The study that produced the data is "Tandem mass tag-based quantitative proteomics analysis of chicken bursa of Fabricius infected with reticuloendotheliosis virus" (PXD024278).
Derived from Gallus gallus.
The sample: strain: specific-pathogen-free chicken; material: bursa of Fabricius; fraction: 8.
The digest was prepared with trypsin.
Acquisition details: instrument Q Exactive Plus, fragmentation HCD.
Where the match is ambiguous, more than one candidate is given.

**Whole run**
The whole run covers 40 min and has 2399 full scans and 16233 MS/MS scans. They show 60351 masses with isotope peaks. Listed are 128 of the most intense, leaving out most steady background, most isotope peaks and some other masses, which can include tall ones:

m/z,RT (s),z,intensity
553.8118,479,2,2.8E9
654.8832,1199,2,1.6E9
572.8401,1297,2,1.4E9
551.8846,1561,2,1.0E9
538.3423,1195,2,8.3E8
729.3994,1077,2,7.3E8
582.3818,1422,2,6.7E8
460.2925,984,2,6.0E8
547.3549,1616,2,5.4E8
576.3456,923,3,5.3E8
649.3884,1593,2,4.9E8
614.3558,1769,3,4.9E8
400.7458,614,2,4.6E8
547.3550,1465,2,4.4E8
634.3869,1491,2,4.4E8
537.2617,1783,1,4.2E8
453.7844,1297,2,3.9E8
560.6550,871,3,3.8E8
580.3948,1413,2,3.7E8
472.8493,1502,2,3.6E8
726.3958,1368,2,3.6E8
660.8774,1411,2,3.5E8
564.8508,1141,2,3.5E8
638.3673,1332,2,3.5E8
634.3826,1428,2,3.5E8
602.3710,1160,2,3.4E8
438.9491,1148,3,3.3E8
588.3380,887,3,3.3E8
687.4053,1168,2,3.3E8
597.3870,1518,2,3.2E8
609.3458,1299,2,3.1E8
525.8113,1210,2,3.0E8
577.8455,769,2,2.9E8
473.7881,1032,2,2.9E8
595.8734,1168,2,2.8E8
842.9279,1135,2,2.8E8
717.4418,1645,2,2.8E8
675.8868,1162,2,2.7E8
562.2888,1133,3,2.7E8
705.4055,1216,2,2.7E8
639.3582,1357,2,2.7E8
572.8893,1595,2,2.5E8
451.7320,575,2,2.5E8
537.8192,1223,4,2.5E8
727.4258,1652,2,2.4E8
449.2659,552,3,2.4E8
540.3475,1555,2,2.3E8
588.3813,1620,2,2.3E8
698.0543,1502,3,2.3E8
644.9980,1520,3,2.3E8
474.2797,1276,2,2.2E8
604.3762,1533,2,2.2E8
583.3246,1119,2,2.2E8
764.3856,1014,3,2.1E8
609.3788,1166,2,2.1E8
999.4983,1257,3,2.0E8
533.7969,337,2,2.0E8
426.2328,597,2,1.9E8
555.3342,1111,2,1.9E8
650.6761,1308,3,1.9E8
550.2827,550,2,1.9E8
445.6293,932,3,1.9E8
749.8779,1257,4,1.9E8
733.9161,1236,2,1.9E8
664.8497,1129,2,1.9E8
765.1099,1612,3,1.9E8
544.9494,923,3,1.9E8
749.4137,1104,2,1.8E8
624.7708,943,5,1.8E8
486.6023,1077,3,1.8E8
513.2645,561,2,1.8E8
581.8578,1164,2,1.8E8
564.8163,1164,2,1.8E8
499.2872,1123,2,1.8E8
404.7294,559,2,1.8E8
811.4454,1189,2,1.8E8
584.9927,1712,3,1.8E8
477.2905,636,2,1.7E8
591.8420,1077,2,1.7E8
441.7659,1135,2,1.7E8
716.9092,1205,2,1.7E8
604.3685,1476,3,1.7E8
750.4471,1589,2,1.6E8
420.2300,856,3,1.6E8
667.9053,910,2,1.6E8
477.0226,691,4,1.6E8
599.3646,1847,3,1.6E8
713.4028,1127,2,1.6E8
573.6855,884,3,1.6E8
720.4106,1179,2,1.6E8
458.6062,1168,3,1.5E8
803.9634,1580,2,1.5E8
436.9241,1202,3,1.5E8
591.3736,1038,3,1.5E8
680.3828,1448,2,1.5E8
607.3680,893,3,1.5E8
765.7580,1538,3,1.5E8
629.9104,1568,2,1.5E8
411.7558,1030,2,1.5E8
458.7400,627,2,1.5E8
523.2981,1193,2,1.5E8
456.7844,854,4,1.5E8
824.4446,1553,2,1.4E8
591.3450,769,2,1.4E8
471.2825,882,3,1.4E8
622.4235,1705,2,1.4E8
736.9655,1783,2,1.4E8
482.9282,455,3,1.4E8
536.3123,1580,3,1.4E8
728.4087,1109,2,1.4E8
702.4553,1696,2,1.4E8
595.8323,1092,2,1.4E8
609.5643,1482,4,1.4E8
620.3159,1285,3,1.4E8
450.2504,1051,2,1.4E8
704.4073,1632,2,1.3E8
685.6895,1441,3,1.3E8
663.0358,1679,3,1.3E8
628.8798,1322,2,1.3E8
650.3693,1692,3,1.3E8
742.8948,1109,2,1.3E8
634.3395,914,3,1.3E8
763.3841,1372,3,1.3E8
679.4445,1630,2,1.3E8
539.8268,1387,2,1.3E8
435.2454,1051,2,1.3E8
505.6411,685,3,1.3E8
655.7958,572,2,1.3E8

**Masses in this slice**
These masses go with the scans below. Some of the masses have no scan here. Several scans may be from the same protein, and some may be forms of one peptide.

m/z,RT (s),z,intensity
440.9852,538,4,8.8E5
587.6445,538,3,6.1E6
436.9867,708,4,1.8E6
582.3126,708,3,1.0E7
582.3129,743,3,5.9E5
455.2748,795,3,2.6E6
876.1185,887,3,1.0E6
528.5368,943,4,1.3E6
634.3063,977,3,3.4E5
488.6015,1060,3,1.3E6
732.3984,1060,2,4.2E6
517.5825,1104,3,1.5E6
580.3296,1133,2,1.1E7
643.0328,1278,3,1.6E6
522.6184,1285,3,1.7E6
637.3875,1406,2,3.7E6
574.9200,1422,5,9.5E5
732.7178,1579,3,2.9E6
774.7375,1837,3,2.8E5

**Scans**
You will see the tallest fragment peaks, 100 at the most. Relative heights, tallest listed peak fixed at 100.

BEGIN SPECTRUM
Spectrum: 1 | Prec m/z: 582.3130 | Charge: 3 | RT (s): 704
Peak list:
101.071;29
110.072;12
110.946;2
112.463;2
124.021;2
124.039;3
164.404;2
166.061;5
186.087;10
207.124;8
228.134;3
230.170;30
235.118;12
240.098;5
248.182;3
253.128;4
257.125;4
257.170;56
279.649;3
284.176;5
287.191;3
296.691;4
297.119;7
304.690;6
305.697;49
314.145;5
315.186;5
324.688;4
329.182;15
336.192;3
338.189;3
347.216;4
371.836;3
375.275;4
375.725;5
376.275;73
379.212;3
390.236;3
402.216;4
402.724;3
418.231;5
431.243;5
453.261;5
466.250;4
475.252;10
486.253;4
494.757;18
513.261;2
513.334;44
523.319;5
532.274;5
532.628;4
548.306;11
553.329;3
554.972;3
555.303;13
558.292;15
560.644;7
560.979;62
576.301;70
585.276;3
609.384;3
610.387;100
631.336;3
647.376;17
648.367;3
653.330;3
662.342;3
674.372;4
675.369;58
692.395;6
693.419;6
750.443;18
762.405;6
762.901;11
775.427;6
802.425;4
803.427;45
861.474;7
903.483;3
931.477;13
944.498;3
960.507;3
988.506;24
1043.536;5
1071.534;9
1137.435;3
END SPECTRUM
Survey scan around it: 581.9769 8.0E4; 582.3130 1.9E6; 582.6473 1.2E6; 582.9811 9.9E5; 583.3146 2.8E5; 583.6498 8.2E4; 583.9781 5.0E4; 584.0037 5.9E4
Assigned peaks: immonium Q at 101.071 | immonium H at 110.072 | int QG at 186.087 | int PH-CO at 207.124 | int VQ at 228.134 | whole tag at 230.170 | int PH at 235.118 | int QQ at 257.125 | y2²⁺ at 257.170 | b1 at 287.191 | y3²⁺ at 305.697 | int QQG at 314.145 | int TVQ at 329.182 | y4-CH4SO²⁺ at 347.216 | y1 at 376.275 | y4²⁺ at 379.212 | a2 at 390.236 | b2 at 418.231 | b3 at 475.252 | y2 at 513.334 | a4 at 548.306 | b4-H2O at 558.292 | prec-CH4SO³⁺ at 560.979 | b4 at 576.301 | y3 at 610.387 | a5 at 647.376 | b5 at 675.369 | y4-CH4SO at 693.419 | y5-CH4SO at 750.443 | a6 at 775.427 | b6 at 803.427 | b7 at 931.477 | a8 at 960.507 | b8 at 988.506
Sequence: [+229.1629]-GMGTVQQGM[+15.9949]PHK[+229.1629] - 99%
From: Large ribosomal subunit protein eL21 (RPL21, R4GIQ2)

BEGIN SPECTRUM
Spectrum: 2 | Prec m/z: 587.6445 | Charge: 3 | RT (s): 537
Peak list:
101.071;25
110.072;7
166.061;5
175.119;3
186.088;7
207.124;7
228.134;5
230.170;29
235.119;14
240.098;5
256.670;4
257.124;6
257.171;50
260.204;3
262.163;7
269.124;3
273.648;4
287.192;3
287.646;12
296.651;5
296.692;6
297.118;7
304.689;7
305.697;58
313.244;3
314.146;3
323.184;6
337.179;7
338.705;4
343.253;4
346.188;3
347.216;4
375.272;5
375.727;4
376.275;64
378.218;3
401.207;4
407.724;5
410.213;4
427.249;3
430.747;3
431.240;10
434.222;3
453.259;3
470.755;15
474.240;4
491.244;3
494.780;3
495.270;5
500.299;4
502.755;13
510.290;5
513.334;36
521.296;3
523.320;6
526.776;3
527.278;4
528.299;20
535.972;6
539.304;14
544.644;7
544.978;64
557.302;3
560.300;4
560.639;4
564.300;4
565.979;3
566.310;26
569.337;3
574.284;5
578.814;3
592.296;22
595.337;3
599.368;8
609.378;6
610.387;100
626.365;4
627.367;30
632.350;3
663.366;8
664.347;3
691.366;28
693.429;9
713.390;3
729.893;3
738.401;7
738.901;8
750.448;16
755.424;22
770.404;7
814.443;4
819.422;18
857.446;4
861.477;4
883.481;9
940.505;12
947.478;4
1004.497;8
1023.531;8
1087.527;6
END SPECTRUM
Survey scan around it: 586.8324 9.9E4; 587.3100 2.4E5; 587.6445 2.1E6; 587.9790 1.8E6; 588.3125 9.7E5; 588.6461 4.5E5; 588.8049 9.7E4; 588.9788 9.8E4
Relative to scan 1, the neutral mass is about 15.99 Da heavier. Shared peaks include that scan's b1, y1, y2, y2²⁺, y3 and y3²⁺. Shifted by that mass: scan 1's b2 to 434.222, b3 to 491.244, b4 to 592.296, b5 to 691.366, b6 to 819.422.
Assigned peaks: immonium Q at 101.071 | immonium H at 110.072 | int QG at 186.088 | int PH-CO at 207.124 | int VQ at 228.134 | whole tag at 230.170 | int PH at 235.119 | int QQ at 257.124 | y2²⁺ at 257.171 | b1 at 287.192 | y3²⁺ at 305.697 | int QQG at 314.146 | y5-CH4SO²⁺ at 375.727 | y1 at 376.275 | y5²⁺ at 407.724 | b3-CH4SO at 427.249 | b2 at 434.222 | b3 at 491.244 | y2 at 513.334 | b4-CH4SO at 528.299 | a4 at 564.300 | prec-CH4SO³⁺ at 566.310 | b4-H2O at 574.284 | b4 at 592.296 | y3 at 610.387 | b5-CH4SO at 627.367 | y10-CH4SO²⁺ at 632.350 | a5 at 663.366 | y10²⁺ at 664.347 | b5 at 691.366 | y5-CH4SO at 750.448 | b6-CH4SO at 755.424 | y5 at 814.443 | b6 at 819.422 | b7-CH4SO at 883.481 | b8-CH4SO at 940.505 | b7 at 947.478 | b8 at 1004.497
Sequence: [+229.1629]-GM[+15.9949]GTVQQGM[+15.9949]PHK[+229.1629] - 99%
From: Large ribosomal subunit protein eL21 (RPL21, R4GIQ2)

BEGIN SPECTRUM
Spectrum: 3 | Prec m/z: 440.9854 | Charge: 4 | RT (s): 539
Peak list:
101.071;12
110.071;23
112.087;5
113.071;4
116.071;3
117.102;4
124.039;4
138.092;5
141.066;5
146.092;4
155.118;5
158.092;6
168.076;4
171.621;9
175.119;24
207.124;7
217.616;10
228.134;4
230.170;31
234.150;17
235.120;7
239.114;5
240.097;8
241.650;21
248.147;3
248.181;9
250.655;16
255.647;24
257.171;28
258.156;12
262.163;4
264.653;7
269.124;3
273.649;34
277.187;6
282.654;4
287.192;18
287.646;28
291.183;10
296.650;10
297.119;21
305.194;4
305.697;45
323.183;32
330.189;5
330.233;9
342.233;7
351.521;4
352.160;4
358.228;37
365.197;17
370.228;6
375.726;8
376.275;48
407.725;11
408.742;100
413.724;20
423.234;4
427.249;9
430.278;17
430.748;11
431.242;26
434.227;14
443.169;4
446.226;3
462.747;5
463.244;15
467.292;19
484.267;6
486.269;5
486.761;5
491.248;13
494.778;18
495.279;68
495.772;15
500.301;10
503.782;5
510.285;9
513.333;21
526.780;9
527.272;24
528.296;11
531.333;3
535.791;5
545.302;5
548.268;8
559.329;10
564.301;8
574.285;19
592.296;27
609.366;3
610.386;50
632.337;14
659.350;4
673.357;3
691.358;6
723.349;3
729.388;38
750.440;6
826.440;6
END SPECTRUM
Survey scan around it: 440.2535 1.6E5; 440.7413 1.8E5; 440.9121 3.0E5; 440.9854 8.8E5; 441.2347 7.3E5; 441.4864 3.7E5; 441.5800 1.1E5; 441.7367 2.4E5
Same neutral mass as scan 2, in a different charge state and at about the same time. Shared peaks include that scan's b4, b5, y1, y2, y2²⁺, y3, y3²⁺ and y5²⁺.
Assigned peaks: immonium Q at 101.071 | immonium H at 110.071 | whole tag at 230.170 | y2²⁺ at 257.171 | b1 at 287.192 | y3²⁺ at 305.697 | b2-CH4SO at 370.228 | y5-CH4SO²⁺ at 375.726 | y1 at 376.275 | y5²⁺ at 407.725 | b3-CH4SO at 427.249 | b2 at 434.227 | y6-NH3²⁺ at 463.244 | b3 at 491.248 | y2 at 513.333 | y7-NH3²⁺ at 527.272 | b4-CH4SO at 528.296 | a4 at 564.301 | b4-H2O at 574.285 | b4 at 592.296 | y3 at 610.386 | b5-H2O at 673.357 | b5 at 691.358 | y5-CH4SO at 750.440
Sequence: [+229.1629]-GM[+15.9949]GTVQQGM[+15.9949]PHK[+229.1629] - 99%
From: Large ribosomal subunit protein eL21 (RPL21, R4GIQ2)

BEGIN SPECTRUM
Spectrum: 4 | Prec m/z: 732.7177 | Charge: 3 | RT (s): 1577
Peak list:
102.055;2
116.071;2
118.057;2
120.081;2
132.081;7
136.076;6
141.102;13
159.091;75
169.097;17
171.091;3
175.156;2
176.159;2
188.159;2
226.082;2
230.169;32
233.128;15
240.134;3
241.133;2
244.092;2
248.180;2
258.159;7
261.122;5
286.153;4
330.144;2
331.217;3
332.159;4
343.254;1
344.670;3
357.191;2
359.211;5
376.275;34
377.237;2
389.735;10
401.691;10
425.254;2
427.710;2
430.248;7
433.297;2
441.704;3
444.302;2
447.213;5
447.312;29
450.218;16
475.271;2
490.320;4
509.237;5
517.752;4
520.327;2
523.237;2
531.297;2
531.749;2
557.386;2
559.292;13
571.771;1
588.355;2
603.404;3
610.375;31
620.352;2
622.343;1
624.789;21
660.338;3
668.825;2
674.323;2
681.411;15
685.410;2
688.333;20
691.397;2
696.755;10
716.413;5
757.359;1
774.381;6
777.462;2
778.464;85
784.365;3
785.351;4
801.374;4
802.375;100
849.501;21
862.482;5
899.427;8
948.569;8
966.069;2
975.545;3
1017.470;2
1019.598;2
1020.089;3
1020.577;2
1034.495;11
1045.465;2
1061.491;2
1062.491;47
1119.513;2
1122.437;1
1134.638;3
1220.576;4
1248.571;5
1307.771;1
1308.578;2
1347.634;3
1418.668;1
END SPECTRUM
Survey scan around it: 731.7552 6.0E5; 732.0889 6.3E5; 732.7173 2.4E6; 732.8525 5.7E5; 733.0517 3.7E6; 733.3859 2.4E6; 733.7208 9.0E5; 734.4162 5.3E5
Assigned peaks: immonium E at 102.055 | immonium Y at 136.076 | int AP-CO at 141.102 | immonium W at 159.091 | int AP at 169.097 | int EN-H2O at 226.082 | whole tag at 230.169 | int PY-CO at 233.128 | int APA at 240.134 | int EN at 244.092 | int WV-CO at 258.159 | int PY at 261.122 | int WV at 286.153 | a1 at 331.217 | int PAY at 332.159 | int WVA at 357.191 | b1 at 359.211 | y1 at 376.275 | y5²⁺ at 389.735 | y6²⁺ at 425.254 | b2 at 430.248 | y2 at 447.312 | a3 at 531.297 | b3 at 559.292 | y3 at 610.375 | a4 at 660.338 | y4 at 681.411 | b4 at 688.333 | a5 at 774.381 | y5 at 778.464 | b5-H2O at 784.365 | b5-NH3 at 785.351 | b5 at 802.375 | y6 at 849.501 | b6 at 899.427 | y7 at 948.569 | a7 at 1034.495 | b7-NH3 at 1045.465 | b7 at 1062.491 | y8 at 1134.638 | a8 at 1220.576 | b8 at 1248.571 | b9 at 1347.634 | b10 at 1418.668
Sequence: [+229.1629]-EAEENPYWVAPAYAK[+229.1629] - 99%
From: WD repeat-containing protein 70 (WDR70, A0A8V0YAW6)

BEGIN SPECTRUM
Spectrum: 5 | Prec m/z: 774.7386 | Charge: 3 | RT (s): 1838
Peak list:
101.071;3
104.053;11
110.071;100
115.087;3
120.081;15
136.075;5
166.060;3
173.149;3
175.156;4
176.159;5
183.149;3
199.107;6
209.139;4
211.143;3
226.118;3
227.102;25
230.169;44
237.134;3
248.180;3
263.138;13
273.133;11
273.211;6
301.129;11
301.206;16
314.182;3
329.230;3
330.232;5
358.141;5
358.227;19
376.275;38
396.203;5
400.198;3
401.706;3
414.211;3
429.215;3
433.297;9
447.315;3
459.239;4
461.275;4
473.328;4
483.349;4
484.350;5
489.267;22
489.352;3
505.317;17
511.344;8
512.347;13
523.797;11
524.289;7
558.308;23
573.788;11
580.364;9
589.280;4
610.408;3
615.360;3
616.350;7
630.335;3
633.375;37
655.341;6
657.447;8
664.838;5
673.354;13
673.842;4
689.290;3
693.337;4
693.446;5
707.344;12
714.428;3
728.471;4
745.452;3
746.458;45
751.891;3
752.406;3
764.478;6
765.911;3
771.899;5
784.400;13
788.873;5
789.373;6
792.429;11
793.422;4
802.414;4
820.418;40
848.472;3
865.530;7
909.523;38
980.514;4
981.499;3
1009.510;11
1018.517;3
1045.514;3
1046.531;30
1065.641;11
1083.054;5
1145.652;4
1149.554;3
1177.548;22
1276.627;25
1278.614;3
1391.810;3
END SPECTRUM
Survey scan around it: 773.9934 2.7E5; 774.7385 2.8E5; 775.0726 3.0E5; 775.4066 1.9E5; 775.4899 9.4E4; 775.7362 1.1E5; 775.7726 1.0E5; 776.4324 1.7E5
Assigned peaks: immonium Q at 101.071 | immonium M at 104.053 | immonium H at 110.071 | immonium F at 120.081 | immonium Y at 136.075 | int PE-CO at 199.107 | int VH-CO at 209.139 | int PE at 227.102 | whole tag at 230.169 | int VH at 237.134 | int HY-CO at 273.133 | int HY at 301.129 | a1 at 330.232 | int PEM at 358.141 | b1 at 358.227 | y1 at 376.275 | int VHY at 400.198 | int HYI at 414.211 | int PSFP at 429.215 | a2 at 461.275 | b2 at 489.267 | y2 at 505.317 | y6²⁺ at 523.797 | y3-H2O at 615.360 | y3-NH3 at 616.350 | y8-NH3²⁺ at 630.335 | y3 at 633.375 | b4-H2O at 655.341 | b4 at 673.354 | int PSFPEM at 689.290 | b10²⁺ at 707.344 | y4 at 746.458 | y10²⁺ at 751.891 | b11²⁺ at 788.873 | b11²⁺ isotope at 789.373 | a5 at 792.429 | b5-H2O at 802.414 | b5 at 820.418 | y5 at 909.523 | y7 at 1145.652 | a8 at 1149.554 | b8 at 1177.548 | b9 at 1276.627
Sequence: [+229.1629]-QMPSFPEMVHYIQEK[+229.1629] - 99%
From: Ecm29 proteasome adaptor and scaffold (ECPAS, A0A8V0XKW3)

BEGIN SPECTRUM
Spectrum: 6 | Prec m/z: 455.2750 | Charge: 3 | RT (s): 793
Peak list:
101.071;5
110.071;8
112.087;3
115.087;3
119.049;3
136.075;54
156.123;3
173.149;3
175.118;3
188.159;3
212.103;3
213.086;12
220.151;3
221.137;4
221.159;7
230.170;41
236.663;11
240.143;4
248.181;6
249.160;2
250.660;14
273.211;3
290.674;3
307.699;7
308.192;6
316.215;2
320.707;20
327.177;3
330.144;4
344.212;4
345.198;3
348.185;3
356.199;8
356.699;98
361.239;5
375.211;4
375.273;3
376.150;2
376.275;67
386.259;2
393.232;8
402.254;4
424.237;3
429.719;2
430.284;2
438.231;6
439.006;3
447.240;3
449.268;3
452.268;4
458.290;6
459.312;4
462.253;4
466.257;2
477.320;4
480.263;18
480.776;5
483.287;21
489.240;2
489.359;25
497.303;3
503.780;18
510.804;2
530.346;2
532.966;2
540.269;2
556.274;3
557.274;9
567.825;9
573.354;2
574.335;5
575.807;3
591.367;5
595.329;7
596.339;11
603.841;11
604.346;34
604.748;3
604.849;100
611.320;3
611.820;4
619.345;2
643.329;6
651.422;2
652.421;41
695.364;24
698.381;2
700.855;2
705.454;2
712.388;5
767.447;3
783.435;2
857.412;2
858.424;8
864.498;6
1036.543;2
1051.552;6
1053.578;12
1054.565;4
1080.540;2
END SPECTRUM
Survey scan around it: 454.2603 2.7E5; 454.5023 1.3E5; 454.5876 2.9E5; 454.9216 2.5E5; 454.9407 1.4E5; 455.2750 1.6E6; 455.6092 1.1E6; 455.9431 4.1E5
Assigned peaks: immonium R-NH3 at 112.087 | immonium Y at 136.075 | int PD at 213.086 | whole tag at 230.170 | b2²⁺ at 250.660 | b3-NH3²⁺ at 290.674 | a1 at 316.215 | b1 at 344.212 | b4-NH3²⁺ at 348.185 | b4²⁺ at 356.699 | int PDY at 376.150 | y1 at 376.275 | y5-NH3²⁺ at 424.237 | b5-NH3²⁺ at 429.719 | b5²⁺ at 438.231 | prec-H2O³⁺ at 449.268 | b2-NH3 at 483.287 | y2 at 489.359 | y6²⁺ at 510.804 | y3 at 652.421 | b4-NH3 at 695.364 | b4 at 712.388 | y4 at 767.447 | b5-NH3 at 858.424 | y5 at 864.498
Sequence: [+229.1629]-NRPDYLK[+229.1629] - 99%
From: EF-hand domain-containing protein (LOC121107580, A0A8V1AIF3)

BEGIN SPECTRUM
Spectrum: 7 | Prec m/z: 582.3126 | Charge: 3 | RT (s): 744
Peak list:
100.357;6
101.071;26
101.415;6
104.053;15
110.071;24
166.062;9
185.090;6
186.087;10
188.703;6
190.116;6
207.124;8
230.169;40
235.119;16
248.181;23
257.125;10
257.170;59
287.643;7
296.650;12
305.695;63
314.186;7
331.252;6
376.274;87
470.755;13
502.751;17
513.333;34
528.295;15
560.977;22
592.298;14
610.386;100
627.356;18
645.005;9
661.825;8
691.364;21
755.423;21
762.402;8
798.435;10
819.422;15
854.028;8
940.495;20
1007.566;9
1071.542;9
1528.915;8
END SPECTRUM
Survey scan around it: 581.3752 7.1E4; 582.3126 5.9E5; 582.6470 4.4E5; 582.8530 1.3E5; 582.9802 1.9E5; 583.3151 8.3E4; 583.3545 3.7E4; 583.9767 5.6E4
Same precursor as scan 1. A modification may sit on another residue here, which would move the fragments between the two sites. The peaks in common include scan 1's y1, y2, y2²⁺, y3 and y3²⁺.
Assigned peaks: immonium Q at 101.071 | immonium M at 104.053 | immonium H at 110.071 | int QG at 186.087 | int PH-CO at 207.124 | whole tag at 230.169 | int PH at 235.119 | int QQ at 257.125 | y2²⁺ at 257.170 | y3²⁺ at 305.695 | y1 at 376.274 | y2 at 513.333 | b4-CH4SO at 528.295 | prec-CH4SO³⁺ at 560.977 | b4 at 592.298 | y3 at 610.386 | b5 at 691.364 | b6-CH4SO at 755.423 | y5 at 798.435 | b6 at 819.422 | b8-CH4SO at 940.495 | b9-CH4SO at 1071.542
Sequence: [+229.1629]-GM[+15.9949]GTVQQGMPHK[+229.1629] - 99%
From: Large ribosomal subunit protein eL21 (RPL21, R4GIQ2)

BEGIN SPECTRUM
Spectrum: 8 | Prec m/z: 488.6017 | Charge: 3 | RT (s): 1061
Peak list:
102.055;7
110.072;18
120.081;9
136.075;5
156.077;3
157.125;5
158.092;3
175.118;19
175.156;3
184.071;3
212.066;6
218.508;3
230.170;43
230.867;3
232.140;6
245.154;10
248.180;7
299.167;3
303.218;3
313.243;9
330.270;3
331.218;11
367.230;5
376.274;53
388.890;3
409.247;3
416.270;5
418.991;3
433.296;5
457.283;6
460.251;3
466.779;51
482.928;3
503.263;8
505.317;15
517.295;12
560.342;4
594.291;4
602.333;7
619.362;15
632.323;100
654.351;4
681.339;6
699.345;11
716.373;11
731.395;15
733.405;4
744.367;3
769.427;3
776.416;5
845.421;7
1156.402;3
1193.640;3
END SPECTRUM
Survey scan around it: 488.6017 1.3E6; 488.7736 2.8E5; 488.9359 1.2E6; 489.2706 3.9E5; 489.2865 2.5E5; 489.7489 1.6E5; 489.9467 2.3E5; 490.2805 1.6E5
Assigned peaks: immonium E at 102.055 | whole tag at 230.170 | a1 at 303.218 | b1 at 331.218 | y1 at 376.274 | prec-NH3³⁺ at 482.928 | y2 at 505.317 | b2 at 517.295 | y3-NH3 at 602.333 | y3 at 619.362 | b3 at 632.323 | y4-NH3 at 716.373 | b4 at 731.395 | y4 at 733.405 | b5 at 845.421
Sequence: [+229.1629]-TWDVNNEK[+229.1629] - 99%
From: WD repeat-containing protein 70 (WDR70, A0A8V0YAW6)

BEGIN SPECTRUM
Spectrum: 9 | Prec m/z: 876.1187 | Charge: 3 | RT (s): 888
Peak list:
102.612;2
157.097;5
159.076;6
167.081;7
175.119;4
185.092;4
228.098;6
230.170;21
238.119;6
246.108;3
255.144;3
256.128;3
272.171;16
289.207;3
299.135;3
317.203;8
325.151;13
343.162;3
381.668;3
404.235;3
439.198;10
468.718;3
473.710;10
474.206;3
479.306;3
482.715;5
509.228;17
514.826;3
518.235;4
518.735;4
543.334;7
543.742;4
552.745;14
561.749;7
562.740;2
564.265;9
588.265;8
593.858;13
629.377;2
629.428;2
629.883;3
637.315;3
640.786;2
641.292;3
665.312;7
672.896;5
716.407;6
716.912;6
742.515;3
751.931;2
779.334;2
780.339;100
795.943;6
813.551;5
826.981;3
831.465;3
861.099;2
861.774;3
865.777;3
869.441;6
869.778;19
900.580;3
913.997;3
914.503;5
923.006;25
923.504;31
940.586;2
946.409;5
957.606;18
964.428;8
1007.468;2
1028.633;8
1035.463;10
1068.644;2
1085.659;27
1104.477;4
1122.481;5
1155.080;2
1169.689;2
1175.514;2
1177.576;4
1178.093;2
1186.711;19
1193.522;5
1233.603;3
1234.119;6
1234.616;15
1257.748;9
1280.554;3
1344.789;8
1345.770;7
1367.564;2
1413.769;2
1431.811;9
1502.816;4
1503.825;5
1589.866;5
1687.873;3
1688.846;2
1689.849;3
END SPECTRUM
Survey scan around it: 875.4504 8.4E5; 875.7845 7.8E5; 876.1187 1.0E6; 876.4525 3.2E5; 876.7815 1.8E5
Assigned peaks: int PS-CO at 157.097 | int SA at 159.076 | int PS-H2O at 167.081 | y1 at 175.119 | int PS at 185.092 | int SAS-H2O at 228.098 | whole tag at 230.170 | int PSA-H2O at 238.119 | int SAS at 246.108 | y2-NH3 at 255.144 | int PSA at 256.128 | y2 at 272.171 | a1 at 289.207 | b1 at 317.203 | int PSAS at 343.162 | b2 at 404.235 | y7²⁺ at 479.306 | y8²⁺ at 514.826 | y9²⁺ at 543.334 | b3 at 564.265 | y10²⁺ at 593.858 | y11²⁺ at 629.377 | y3 at 629.428 | y11²⁺ isotope at 629.883 | a4 at 637.315 | b4 at 665.312 | y12²⁺ at 672.896 | y13²⁺ at 716.407 | y13²⁺ isotope at 716.912 | y4 at 742.515 | y14²⁺ at 751.931 | b5 at 780.339 | y5 at 813.551 | prec-H2O³⁺ at 869.441 | prec-NH3³⁺ at 869.778 | y6 at 900.580 | y18-H2O²⁺ at 913.997 | y18-NH3²⁺ at 914.503 | y18²⁺ at 923.006 | y18²⁺ isotope at 923.504 | y7-NH3 at 940.586 | b7-H2O at 946.409 | y7 at 957.606 | b7 at 964.428 | a8 at 1007.468 | y8 at 1028.633 | b8 at 1035.463 | y9-NH3 at 1068.644 | y9 at 1085.659 | b9-H2O at 1104.477 | b9 at 1122.481 | y10-NH3 at 1169.689 | b10-H2O at 1175.514 | y10 at 1186.711 | b10 at 1193.522 | y11 at 1257.748 | b11 at 1280.554 | y12 at 1344.789 | y13 at 1431.811 | y15 at 1589.866
Sequence: [+229.1629]-SSC[+57.0215]TDPSASASSATGAGSALK[+229.1629]PR via the M+2 peak - 99%
From: WD repeat-containing protein 70 (WDR70, A0A8V0YAW6)

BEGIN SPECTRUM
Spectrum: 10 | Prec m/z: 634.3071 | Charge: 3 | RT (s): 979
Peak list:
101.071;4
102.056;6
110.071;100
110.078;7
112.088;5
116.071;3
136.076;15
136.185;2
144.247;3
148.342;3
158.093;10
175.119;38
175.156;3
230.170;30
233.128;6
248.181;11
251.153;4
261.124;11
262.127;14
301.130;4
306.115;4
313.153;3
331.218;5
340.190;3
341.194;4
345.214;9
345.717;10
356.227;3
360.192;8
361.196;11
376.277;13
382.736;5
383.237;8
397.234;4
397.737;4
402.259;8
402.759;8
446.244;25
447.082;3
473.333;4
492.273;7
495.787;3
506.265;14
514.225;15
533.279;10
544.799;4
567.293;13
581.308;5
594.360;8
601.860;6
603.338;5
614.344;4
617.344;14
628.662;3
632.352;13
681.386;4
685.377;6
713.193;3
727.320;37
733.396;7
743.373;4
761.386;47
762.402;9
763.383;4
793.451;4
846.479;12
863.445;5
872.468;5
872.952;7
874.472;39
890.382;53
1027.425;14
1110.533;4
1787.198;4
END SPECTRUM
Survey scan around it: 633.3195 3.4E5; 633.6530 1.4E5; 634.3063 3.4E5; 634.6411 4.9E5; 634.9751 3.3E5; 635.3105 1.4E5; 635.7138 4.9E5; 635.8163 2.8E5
Assigned peaks: immonium E at 102.056 | immonium H at 110.071 | immonium R-NH3 at 112.088 | immonium Y at 136.076 | y1-NH3 at 158.093 | y1 at 175.119 | whole tag at 230.170 | int HY at 301.130 | b1 at 331.218 | b2 at 446.244 | b7²⁺ at 506.265 | y8²⁺ at 514.225 | b3 at 533.279 | y5 at 567.293 | b4 at 632.352 | y6 at 727.320 | a5 at 733.396 | b5-H2O at 743.373 | b5 at 761.386 | a6 at 846.479 | b6 at 874.472 | y7 at 890.382
Sequence: [+229.1629]-TN[+0.9840]SVELHYC[+57.0215]TGAYR - 99%
From: Integrator complex subunit 13 (INTS13, F1P1V8)

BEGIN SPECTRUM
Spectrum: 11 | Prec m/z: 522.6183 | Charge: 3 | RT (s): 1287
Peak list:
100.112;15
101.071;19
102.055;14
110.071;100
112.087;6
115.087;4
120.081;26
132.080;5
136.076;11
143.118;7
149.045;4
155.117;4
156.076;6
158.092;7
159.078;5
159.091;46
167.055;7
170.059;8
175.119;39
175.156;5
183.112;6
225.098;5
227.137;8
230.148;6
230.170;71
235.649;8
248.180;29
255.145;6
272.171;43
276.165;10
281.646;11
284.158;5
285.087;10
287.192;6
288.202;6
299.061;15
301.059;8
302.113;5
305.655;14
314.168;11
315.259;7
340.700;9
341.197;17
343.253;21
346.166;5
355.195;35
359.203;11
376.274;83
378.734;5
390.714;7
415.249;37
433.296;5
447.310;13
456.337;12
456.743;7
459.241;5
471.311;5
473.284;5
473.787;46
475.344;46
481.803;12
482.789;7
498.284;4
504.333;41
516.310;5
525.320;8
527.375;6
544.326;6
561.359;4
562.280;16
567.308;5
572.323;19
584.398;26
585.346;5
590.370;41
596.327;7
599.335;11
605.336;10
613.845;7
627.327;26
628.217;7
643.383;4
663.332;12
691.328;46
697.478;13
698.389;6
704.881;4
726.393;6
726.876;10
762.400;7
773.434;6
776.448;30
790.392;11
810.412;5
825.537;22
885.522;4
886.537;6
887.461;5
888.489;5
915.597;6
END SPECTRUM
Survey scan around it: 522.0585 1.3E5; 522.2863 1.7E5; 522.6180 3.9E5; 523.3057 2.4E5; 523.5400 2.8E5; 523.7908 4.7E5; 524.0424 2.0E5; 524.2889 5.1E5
Assigned peaks: immonium Q at 101.071 | immonium E at 102.055 | immonium W at 159.091 | whole tag at 230.170 | b1 at 287.192 | y1 at 376.274 | b2 at 415.249 | y2 at 475.344 | b3-CH4SO at 498.284 | b3 at 562.280 | y3 at 590.370 | b4-CH4SO at 627.327 | a4 at 663.332 | b4 at 691.328 | b5-CH4SO at 726.393 | a5 at 762.400 | y4 at 776.448 | b5 at 790.392
Sequence: [+229.1629]-GQM[+15.9949]EVWDVK[+229.1629] - 99%
From: Eukaryotic translation initiation factor 2A (EIF2A, Q5ZKC1)

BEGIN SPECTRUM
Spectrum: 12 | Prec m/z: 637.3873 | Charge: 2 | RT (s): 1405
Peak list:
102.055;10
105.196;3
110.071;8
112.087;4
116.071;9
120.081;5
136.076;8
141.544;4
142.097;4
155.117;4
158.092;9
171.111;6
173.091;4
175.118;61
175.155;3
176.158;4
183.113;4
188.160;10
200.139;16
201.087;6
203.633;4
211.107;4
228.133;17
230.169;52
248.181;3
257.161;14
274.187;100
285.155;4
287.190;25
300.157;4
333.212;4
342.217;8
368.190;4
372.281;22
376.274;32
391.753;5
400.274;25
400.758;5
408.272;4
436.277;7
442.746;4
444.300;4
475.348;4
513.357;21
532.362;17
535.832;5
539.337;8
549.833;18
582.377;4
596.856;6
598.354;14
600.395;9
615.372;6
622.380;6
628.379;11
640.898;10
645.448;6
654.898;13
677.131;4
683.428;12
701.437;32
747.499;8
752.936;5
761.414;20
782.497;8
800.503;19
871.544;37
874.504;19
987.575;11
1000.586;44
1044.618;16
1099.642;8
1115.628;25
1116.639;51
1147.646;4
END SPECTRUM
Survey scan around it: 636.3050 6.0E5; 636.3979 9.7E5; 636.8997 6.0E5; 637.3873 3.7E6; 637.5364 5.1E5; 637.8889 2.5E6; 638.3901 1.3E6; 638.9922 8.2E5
Assigned peaks: immonium E at 102.055 | immonium R-NH3 at 112.087 | y1-NH3 at 158.092 | int VA at 171.111 | int AE-CO at 173.091 | y1 at 175.118 | int AE at 201.087 | whole tag at 230.169 | y2-NH3 at 257.161 | y2 at 274.187 | b1 at 287.190 | a2 at 372.281 | b2 at 400.274 | b3 at 513.357 | b4-H2O at 582.377 | b4 at 600.395 | prec-H2O²⁺ at 628.379 | b5-H2O at 683.428 | b5 at 701.437 | y7 at 761.414 | b6-H2O at 782.497 | b6 at 800.503 | b7 at 871.544 | y8 at 874.504 | y9 at 987.575 | b8 at 1000.586 | b9 at 1099.642
Sequence: [+229.1629]-GIISTVAEVR - 99%
From: Ecm29 proteasome adaptor and scaffold (ECPAS, A0A8V0XKW3)

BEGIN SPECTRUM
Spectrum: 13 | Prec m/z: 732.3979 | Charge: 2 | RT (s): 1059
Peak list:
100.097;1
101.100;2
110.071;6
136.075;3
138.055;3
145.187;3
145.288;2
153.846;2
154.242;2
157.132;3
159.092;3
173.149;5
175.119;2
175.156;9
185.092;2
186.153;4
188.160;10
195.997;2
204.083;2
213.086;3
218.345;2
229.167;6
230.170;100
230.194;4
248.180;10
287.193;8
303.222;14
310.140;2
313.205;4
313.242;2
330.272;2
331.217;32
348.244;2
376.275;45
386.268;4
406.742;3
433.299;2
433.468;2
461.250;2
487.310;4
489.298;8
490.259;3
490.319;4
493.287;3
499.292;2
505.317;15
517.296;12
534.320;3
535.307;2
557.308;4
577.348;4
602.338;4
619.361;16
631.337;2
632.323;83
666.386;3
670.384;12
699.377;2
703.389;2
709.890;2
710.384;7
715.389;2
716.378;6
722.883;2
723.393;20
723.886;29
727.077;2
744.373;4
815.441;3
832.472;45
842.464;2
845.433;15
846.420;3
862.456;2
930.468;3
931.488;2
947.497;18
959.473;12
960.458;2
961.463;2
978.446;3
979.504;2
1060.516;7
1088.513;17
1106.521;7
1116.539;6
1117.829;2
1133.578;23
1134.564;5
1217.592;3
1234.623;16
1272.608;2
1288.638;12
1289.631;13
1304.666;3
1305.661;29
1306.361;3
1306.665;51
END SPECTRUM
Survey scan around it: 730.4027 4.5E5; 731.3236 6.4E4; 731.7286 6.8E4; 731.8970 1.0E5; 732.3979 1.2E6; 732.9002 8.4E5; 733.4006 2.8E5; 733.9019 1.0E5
The same neutral mass as scan 8, at another charge and at about the same time. Recurring here: that scan's b1, b2, b3, b5, y1, y2 and y3.
Assigned peaks: immonium W at 159.092 | whole tag at 230.170 | a1 at 303.222 | b1 at 331.217 | y1 at 376.275 | y2-H2O at 487.310 | a2 at 489.298 | y2 at 505.317 | b2 at 517.296 | y3-NH3 at 602.338 | y3 at 619.361 | b3 at 632.323 | y4-H2O at 715.389 | y4-NH3 at 716.378 | prec-H2O²⁺ at 723.393 | prec-NH3²⁺ at 723.886 | y5-NH3 at 815.441 | y5 at 832.472 | b5 at 845.433 | y6-NH3 at 930.468 | a6 at 931.488 | y6 at 947.497 | b6 at 959.473 | b7 at 1088.513 | y7 at 1133.578
Sequence: [+229.1629]-TWDVNNEK[+229.1629] - 99%
From: WD repeat-containing protein 70 (WDR70, A0A8V0YAW6)

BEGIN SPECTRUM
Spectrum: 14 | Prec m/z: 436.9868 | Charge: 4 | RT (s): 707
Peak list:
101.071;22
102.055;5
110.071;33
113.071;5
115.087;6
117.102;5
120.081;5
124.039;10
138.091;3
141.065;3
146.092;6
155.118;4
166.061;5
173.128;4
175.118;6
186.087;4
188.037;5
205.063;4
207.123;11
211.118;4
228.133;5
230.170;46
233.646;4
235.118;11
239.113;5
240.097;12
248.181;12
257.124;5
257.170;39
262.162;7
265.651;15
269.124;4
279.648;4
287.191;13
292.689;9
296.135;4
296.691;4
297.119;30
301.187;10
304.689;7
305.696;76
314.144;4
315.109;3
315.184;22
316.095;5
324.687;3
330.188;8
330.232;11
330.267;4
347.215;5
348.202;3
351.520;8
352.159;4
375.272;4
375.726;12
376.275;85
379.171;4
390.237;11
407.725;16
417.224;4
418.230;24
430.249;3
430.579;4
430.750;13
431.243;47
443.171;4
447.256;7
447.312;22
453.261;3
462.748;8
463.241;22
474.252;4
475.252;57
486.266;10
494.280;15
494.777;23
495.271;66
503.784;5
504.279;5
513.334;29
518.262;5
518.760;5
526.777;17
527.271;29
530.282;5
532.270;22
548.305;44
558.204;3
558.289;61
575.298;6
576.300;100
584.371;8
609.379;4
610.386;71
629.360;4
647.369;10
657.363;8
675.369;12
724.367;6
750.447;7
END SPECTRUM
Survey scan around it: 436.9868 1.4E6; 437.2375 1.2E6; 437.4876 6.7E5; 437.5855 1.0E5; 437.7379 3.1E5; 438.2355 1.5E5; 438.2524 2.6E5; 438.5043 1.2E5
Same neutral mass as scan 1, at another charge and at about the same time. The peaks in common include that scan's b3, b4, b5, y1, y2, y2²⁺, y3 and y3²⁺.
Assigned peaks: immonium Q at 101.071 | immonium H at 110.071 | int QG at 186.087 | int GM[+15.9949] at 205.063 | int PH-CO at 207.123 | int VQ at 228.133 | whole tag at 230.170 | int PH at 235.118 | int QQ at 257.124 | y2²⁺ at 257.170 | b1 at 287.191 | y3²⁺ at 305.696 | int QQG at 314.144 | y5-CH4SO²⁺ at 375.726 | y1 at 376.275 | a2 at 390.237 | y5²⁺ at 407.725 | b2 at 418.230 | a3 at 447.256 | y6-NH3²⁺ at 463.241 | b3 at 475.252 | y2 at 513.334 | y7-NH3²⁺ at 527.271 | a4 at 548.305 | b4-H2O at 558.289 | b4 at 576.300 | y3 at 610.386 | a5 at 647.369 | b5-H2O at 657.363 | b5 at 675.369 | y5-CH4SO at 750.447
Sequence: [+229.1629]-GMGTVQQGM[+15.9949]PHK[+229.1629] - 99%
From: Large ribosomal subunit protein eL21 (RPL21, R4GIQ2)

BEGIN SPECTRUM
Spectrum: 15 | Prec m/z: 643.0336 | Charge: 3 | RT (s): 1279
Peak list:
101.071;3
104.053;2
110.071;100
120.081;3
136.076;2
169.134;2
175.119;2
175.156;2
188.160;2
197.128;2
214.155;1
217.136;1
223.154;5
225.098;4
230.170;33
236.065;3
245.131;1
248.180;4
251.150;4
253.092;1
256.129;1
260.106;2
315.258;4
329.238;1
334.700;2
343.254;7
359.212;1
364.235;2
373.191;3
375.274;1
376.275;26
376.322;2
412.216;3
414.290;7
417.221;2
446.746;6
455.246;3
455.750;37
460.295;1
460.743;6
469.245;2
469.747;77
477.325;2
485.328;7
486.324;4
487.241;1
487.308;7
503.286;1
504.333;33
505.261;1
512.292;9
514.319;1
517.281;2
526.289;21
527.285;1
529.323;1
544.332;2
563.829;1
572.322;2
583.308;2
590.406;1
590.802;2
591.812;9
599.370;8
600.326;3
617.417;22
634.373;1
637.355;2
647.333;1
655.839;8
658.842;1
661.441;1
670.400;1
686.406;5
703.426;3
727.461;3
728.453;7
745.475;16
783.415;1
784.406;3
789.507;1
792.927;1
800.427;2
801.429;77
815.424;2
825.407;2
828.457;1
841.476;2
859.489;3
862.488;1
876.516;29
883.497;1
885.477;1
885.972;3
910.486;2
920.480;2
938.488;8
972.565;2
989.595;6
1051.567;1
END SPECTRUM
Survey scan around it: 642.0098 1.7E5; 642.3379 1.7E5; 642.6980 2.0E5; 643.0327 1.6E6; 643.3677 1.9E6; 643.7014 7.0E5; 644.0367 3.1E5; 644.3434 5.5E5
Assigned peaks: immonium Q at 101.071 | immonium M at 104.053 | immonium H at 110.071 | int LM-CO at 217.136 | int HL-CO at 223.154 | int DH-CO at 225.098 | whole tag at 230.170 | int LM at 245.131 | int HL at 251.150 | int DH at 253.092 | int MQ at 260.106 | a1 at 315.258 | b1 at 343.254 | int LMQ at 373.191 | y1 at 376.275 | b2 at 414.290 | b7-H2O²⁺ at 460.743 | b7²⁺ at 469.747 | b3 at 485.328 | y2-H2O at 486.324 | y2-NH3 at 487.308 | y2 at 504.333 | b8-H2O²⁺ at 517.281 | b8²⁺ at 526.289 | y7²⁺ at 563.829 | b9²⁺ at 591.812 | b4 at 599.370 | y3 at 617.417 | prec-NH3³⁺ at 637.355 | b10²⁺ at 655.839 | b5 at 686.406 | y4-H2O at 727.461 | y4-NH3 at 728.453 | y4 at 745.475 | b6-H2O at 783.415 | b6-NH3 at 784.406 | y12²⁺ at 792.927 | b6 at 801.429 | y5-NH3 at 859.489 | y5 at 876.516 | b7-H2O at 920.480 | b7 at 938.488 | y6-NH3 at 972.565 | y6 at 989.595 | b8 at 1051.567
Sequence: [+229.1629]-LAANSDHLMQIQK[+229.1629] - 99%
From: Integrator complex subunit 13 (INTS13, F1P1V8)

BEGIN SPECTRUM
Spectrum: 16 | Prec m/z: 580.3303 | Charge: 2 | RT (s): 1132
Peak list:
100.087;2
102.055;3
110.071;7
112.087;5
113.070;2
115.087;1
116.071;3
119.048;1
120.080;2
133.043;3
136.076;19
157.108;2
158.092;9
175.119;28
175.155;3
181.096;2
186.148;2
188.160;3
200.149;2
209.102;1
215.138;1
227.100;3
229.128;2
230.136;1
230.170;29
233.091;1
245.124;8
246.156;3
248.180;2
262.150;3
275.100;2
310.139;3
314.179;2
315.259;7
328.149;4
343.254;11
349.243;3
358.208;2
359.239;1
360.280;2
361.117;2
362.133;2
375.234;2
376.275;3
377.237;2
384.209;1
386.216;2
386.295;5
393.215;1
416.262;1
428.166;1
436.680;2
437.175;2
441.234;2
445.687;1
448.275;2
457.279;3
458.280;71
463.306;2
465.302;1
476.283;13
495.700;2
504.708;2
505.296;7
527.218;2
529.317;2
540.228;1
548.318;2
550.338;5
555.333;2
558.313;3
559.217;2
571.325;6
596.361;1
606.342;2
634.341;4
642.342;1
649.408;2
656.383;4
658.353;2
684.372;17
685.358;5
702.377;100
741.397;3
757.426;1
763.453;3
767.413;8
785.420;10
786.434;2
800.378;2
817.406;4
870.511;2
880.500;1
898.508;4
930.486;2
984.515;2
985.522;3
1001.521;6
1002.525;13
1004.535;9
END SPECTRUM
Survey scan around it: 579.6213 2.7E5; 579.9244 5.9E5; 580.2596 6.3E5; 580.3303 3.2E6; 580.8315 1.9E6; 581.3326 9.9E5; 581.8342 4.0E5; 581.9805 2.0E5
Assigned peaks: immonium E at 102.055 | immonium R-NH3 at 112.087 | y1-H2O at 157.108 | y1-NH3 at 158.092 | y1 at 175.119 | int TL at 215.138 | whole tag at 230.170 | y2-NH3 at 245.124 | y2 at 262.150 | int PET-H2O at 310.139 | a1 at 315.259 | int PET at 328.149 | b1 at 343.254 | y3-NH3 at 358.208 | y3 at 375.234 | int PETL at 441.234 | b2 at 458.280 | y4 at 476.283 | b3 at 555.333 | prec-H2O²⁺ at 571.325 | a4 at 656.383 | b4 at 684.372 | y6 at 702.377 | a5 at 757.426 | b5-H2O at 767.413 | b5 at 785.420 | y7-NH3 at 800.378 | y7 at 817.406 | a6 at 870.511 | b6-H2O at 880.500 | b6 at 898.508
Sequence: [+229.1629]-LDPETLSR - 99%
From: Prolyl 4-hydroxylase subunit alpha-2 (P4HA2, Q5ZLK5)

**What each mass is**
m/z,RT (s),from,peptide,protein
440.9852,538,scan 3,[+229.1629]-GM[+15.9949]GTVQQGM[+15.9949]PHK[+229.1629],RPL21
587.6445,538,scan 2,[+229.1629]-GM[+15.9949]GTVQQGM[+15.9949]PHK[+229.1629],RPL21
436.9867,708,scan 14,[+229.1629]-GMGTVQQGM[+15.9949]PHK[+229.1629],RPL21
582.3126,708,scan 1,[+229.1629]-GMGTVQQGM[+15.9949]PHK[+229.1629],RPL21
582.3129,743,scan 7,[+229.1629]-GM[+15.9949]GTVQQGMPHK[+229.1629],RPL21
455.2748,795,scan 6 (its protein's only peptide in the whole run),[+229.1629]-NRPDYLK[+229.1629],EF-hand domain-containing protein (A0A8V1AIF3) (rests on one peptide)
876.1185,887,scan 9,[+229.1629]-SSC[+57.0215]TDPSASASSATGAGSALK[+229.1629]PR via the M+2 peak,WDR70
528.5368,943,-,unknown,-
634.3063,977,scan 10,[+229.1629]-TN[+0.9840]SVELHYC[+57.0215]TGAYR,INTS13
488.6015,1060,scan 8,[+229.1629]-TWDVNNEK[+229.1629],WDR70
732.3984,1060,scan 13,[+229.1629]-TWDVNNEK[+229.1629],WDR70
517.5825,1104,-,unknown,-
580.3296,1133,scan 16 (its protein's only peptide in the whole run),[+229.1629]-LDPETLSR,P4HA2 (rests on one peptide)
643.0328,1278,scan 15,[+229.1629]-LAANSDHLMQIQK[+229.1629],INTS13
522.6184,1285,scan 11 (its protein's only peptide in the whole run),[+229.1629]-GQM[+15.9949]EVWDVK[+229.1629],EIF2A (rests on one peptide)
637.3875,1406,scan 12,[+229.1629]-GIISTVAEVR,ECPAS
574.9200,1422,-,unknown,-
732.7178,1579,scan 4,[+229.1629]-EAEENPYWVAPAYAK[+229.1629],WDR70
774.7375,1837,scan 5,[+229.1629]-QMPSFPEMVHYIQEK[+229.1629],ECPAS

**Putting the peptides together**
- Scans 4, 8, 9 and 13: 3 peptides of WD repeat-containing protein 70 (WDR70, A0A8V0YAW6). These scans cover residues 74-96, 302-309 and 604-618 of its 645 residues.
- Scans 5 and 12: 2 peptides of Ecm29 proteasome adaptor and scaffold (ECPAS, A0A8V0XKW3). These scans cover residues 553-567 and 1264-1273 of its 1849 residues.
- Scans 10 and 15: 2 peptides of Integrator complex subunit 13 (INTS13, F1P1V8). These scans cover residues 208-220 and 342-355 of its 725 residues.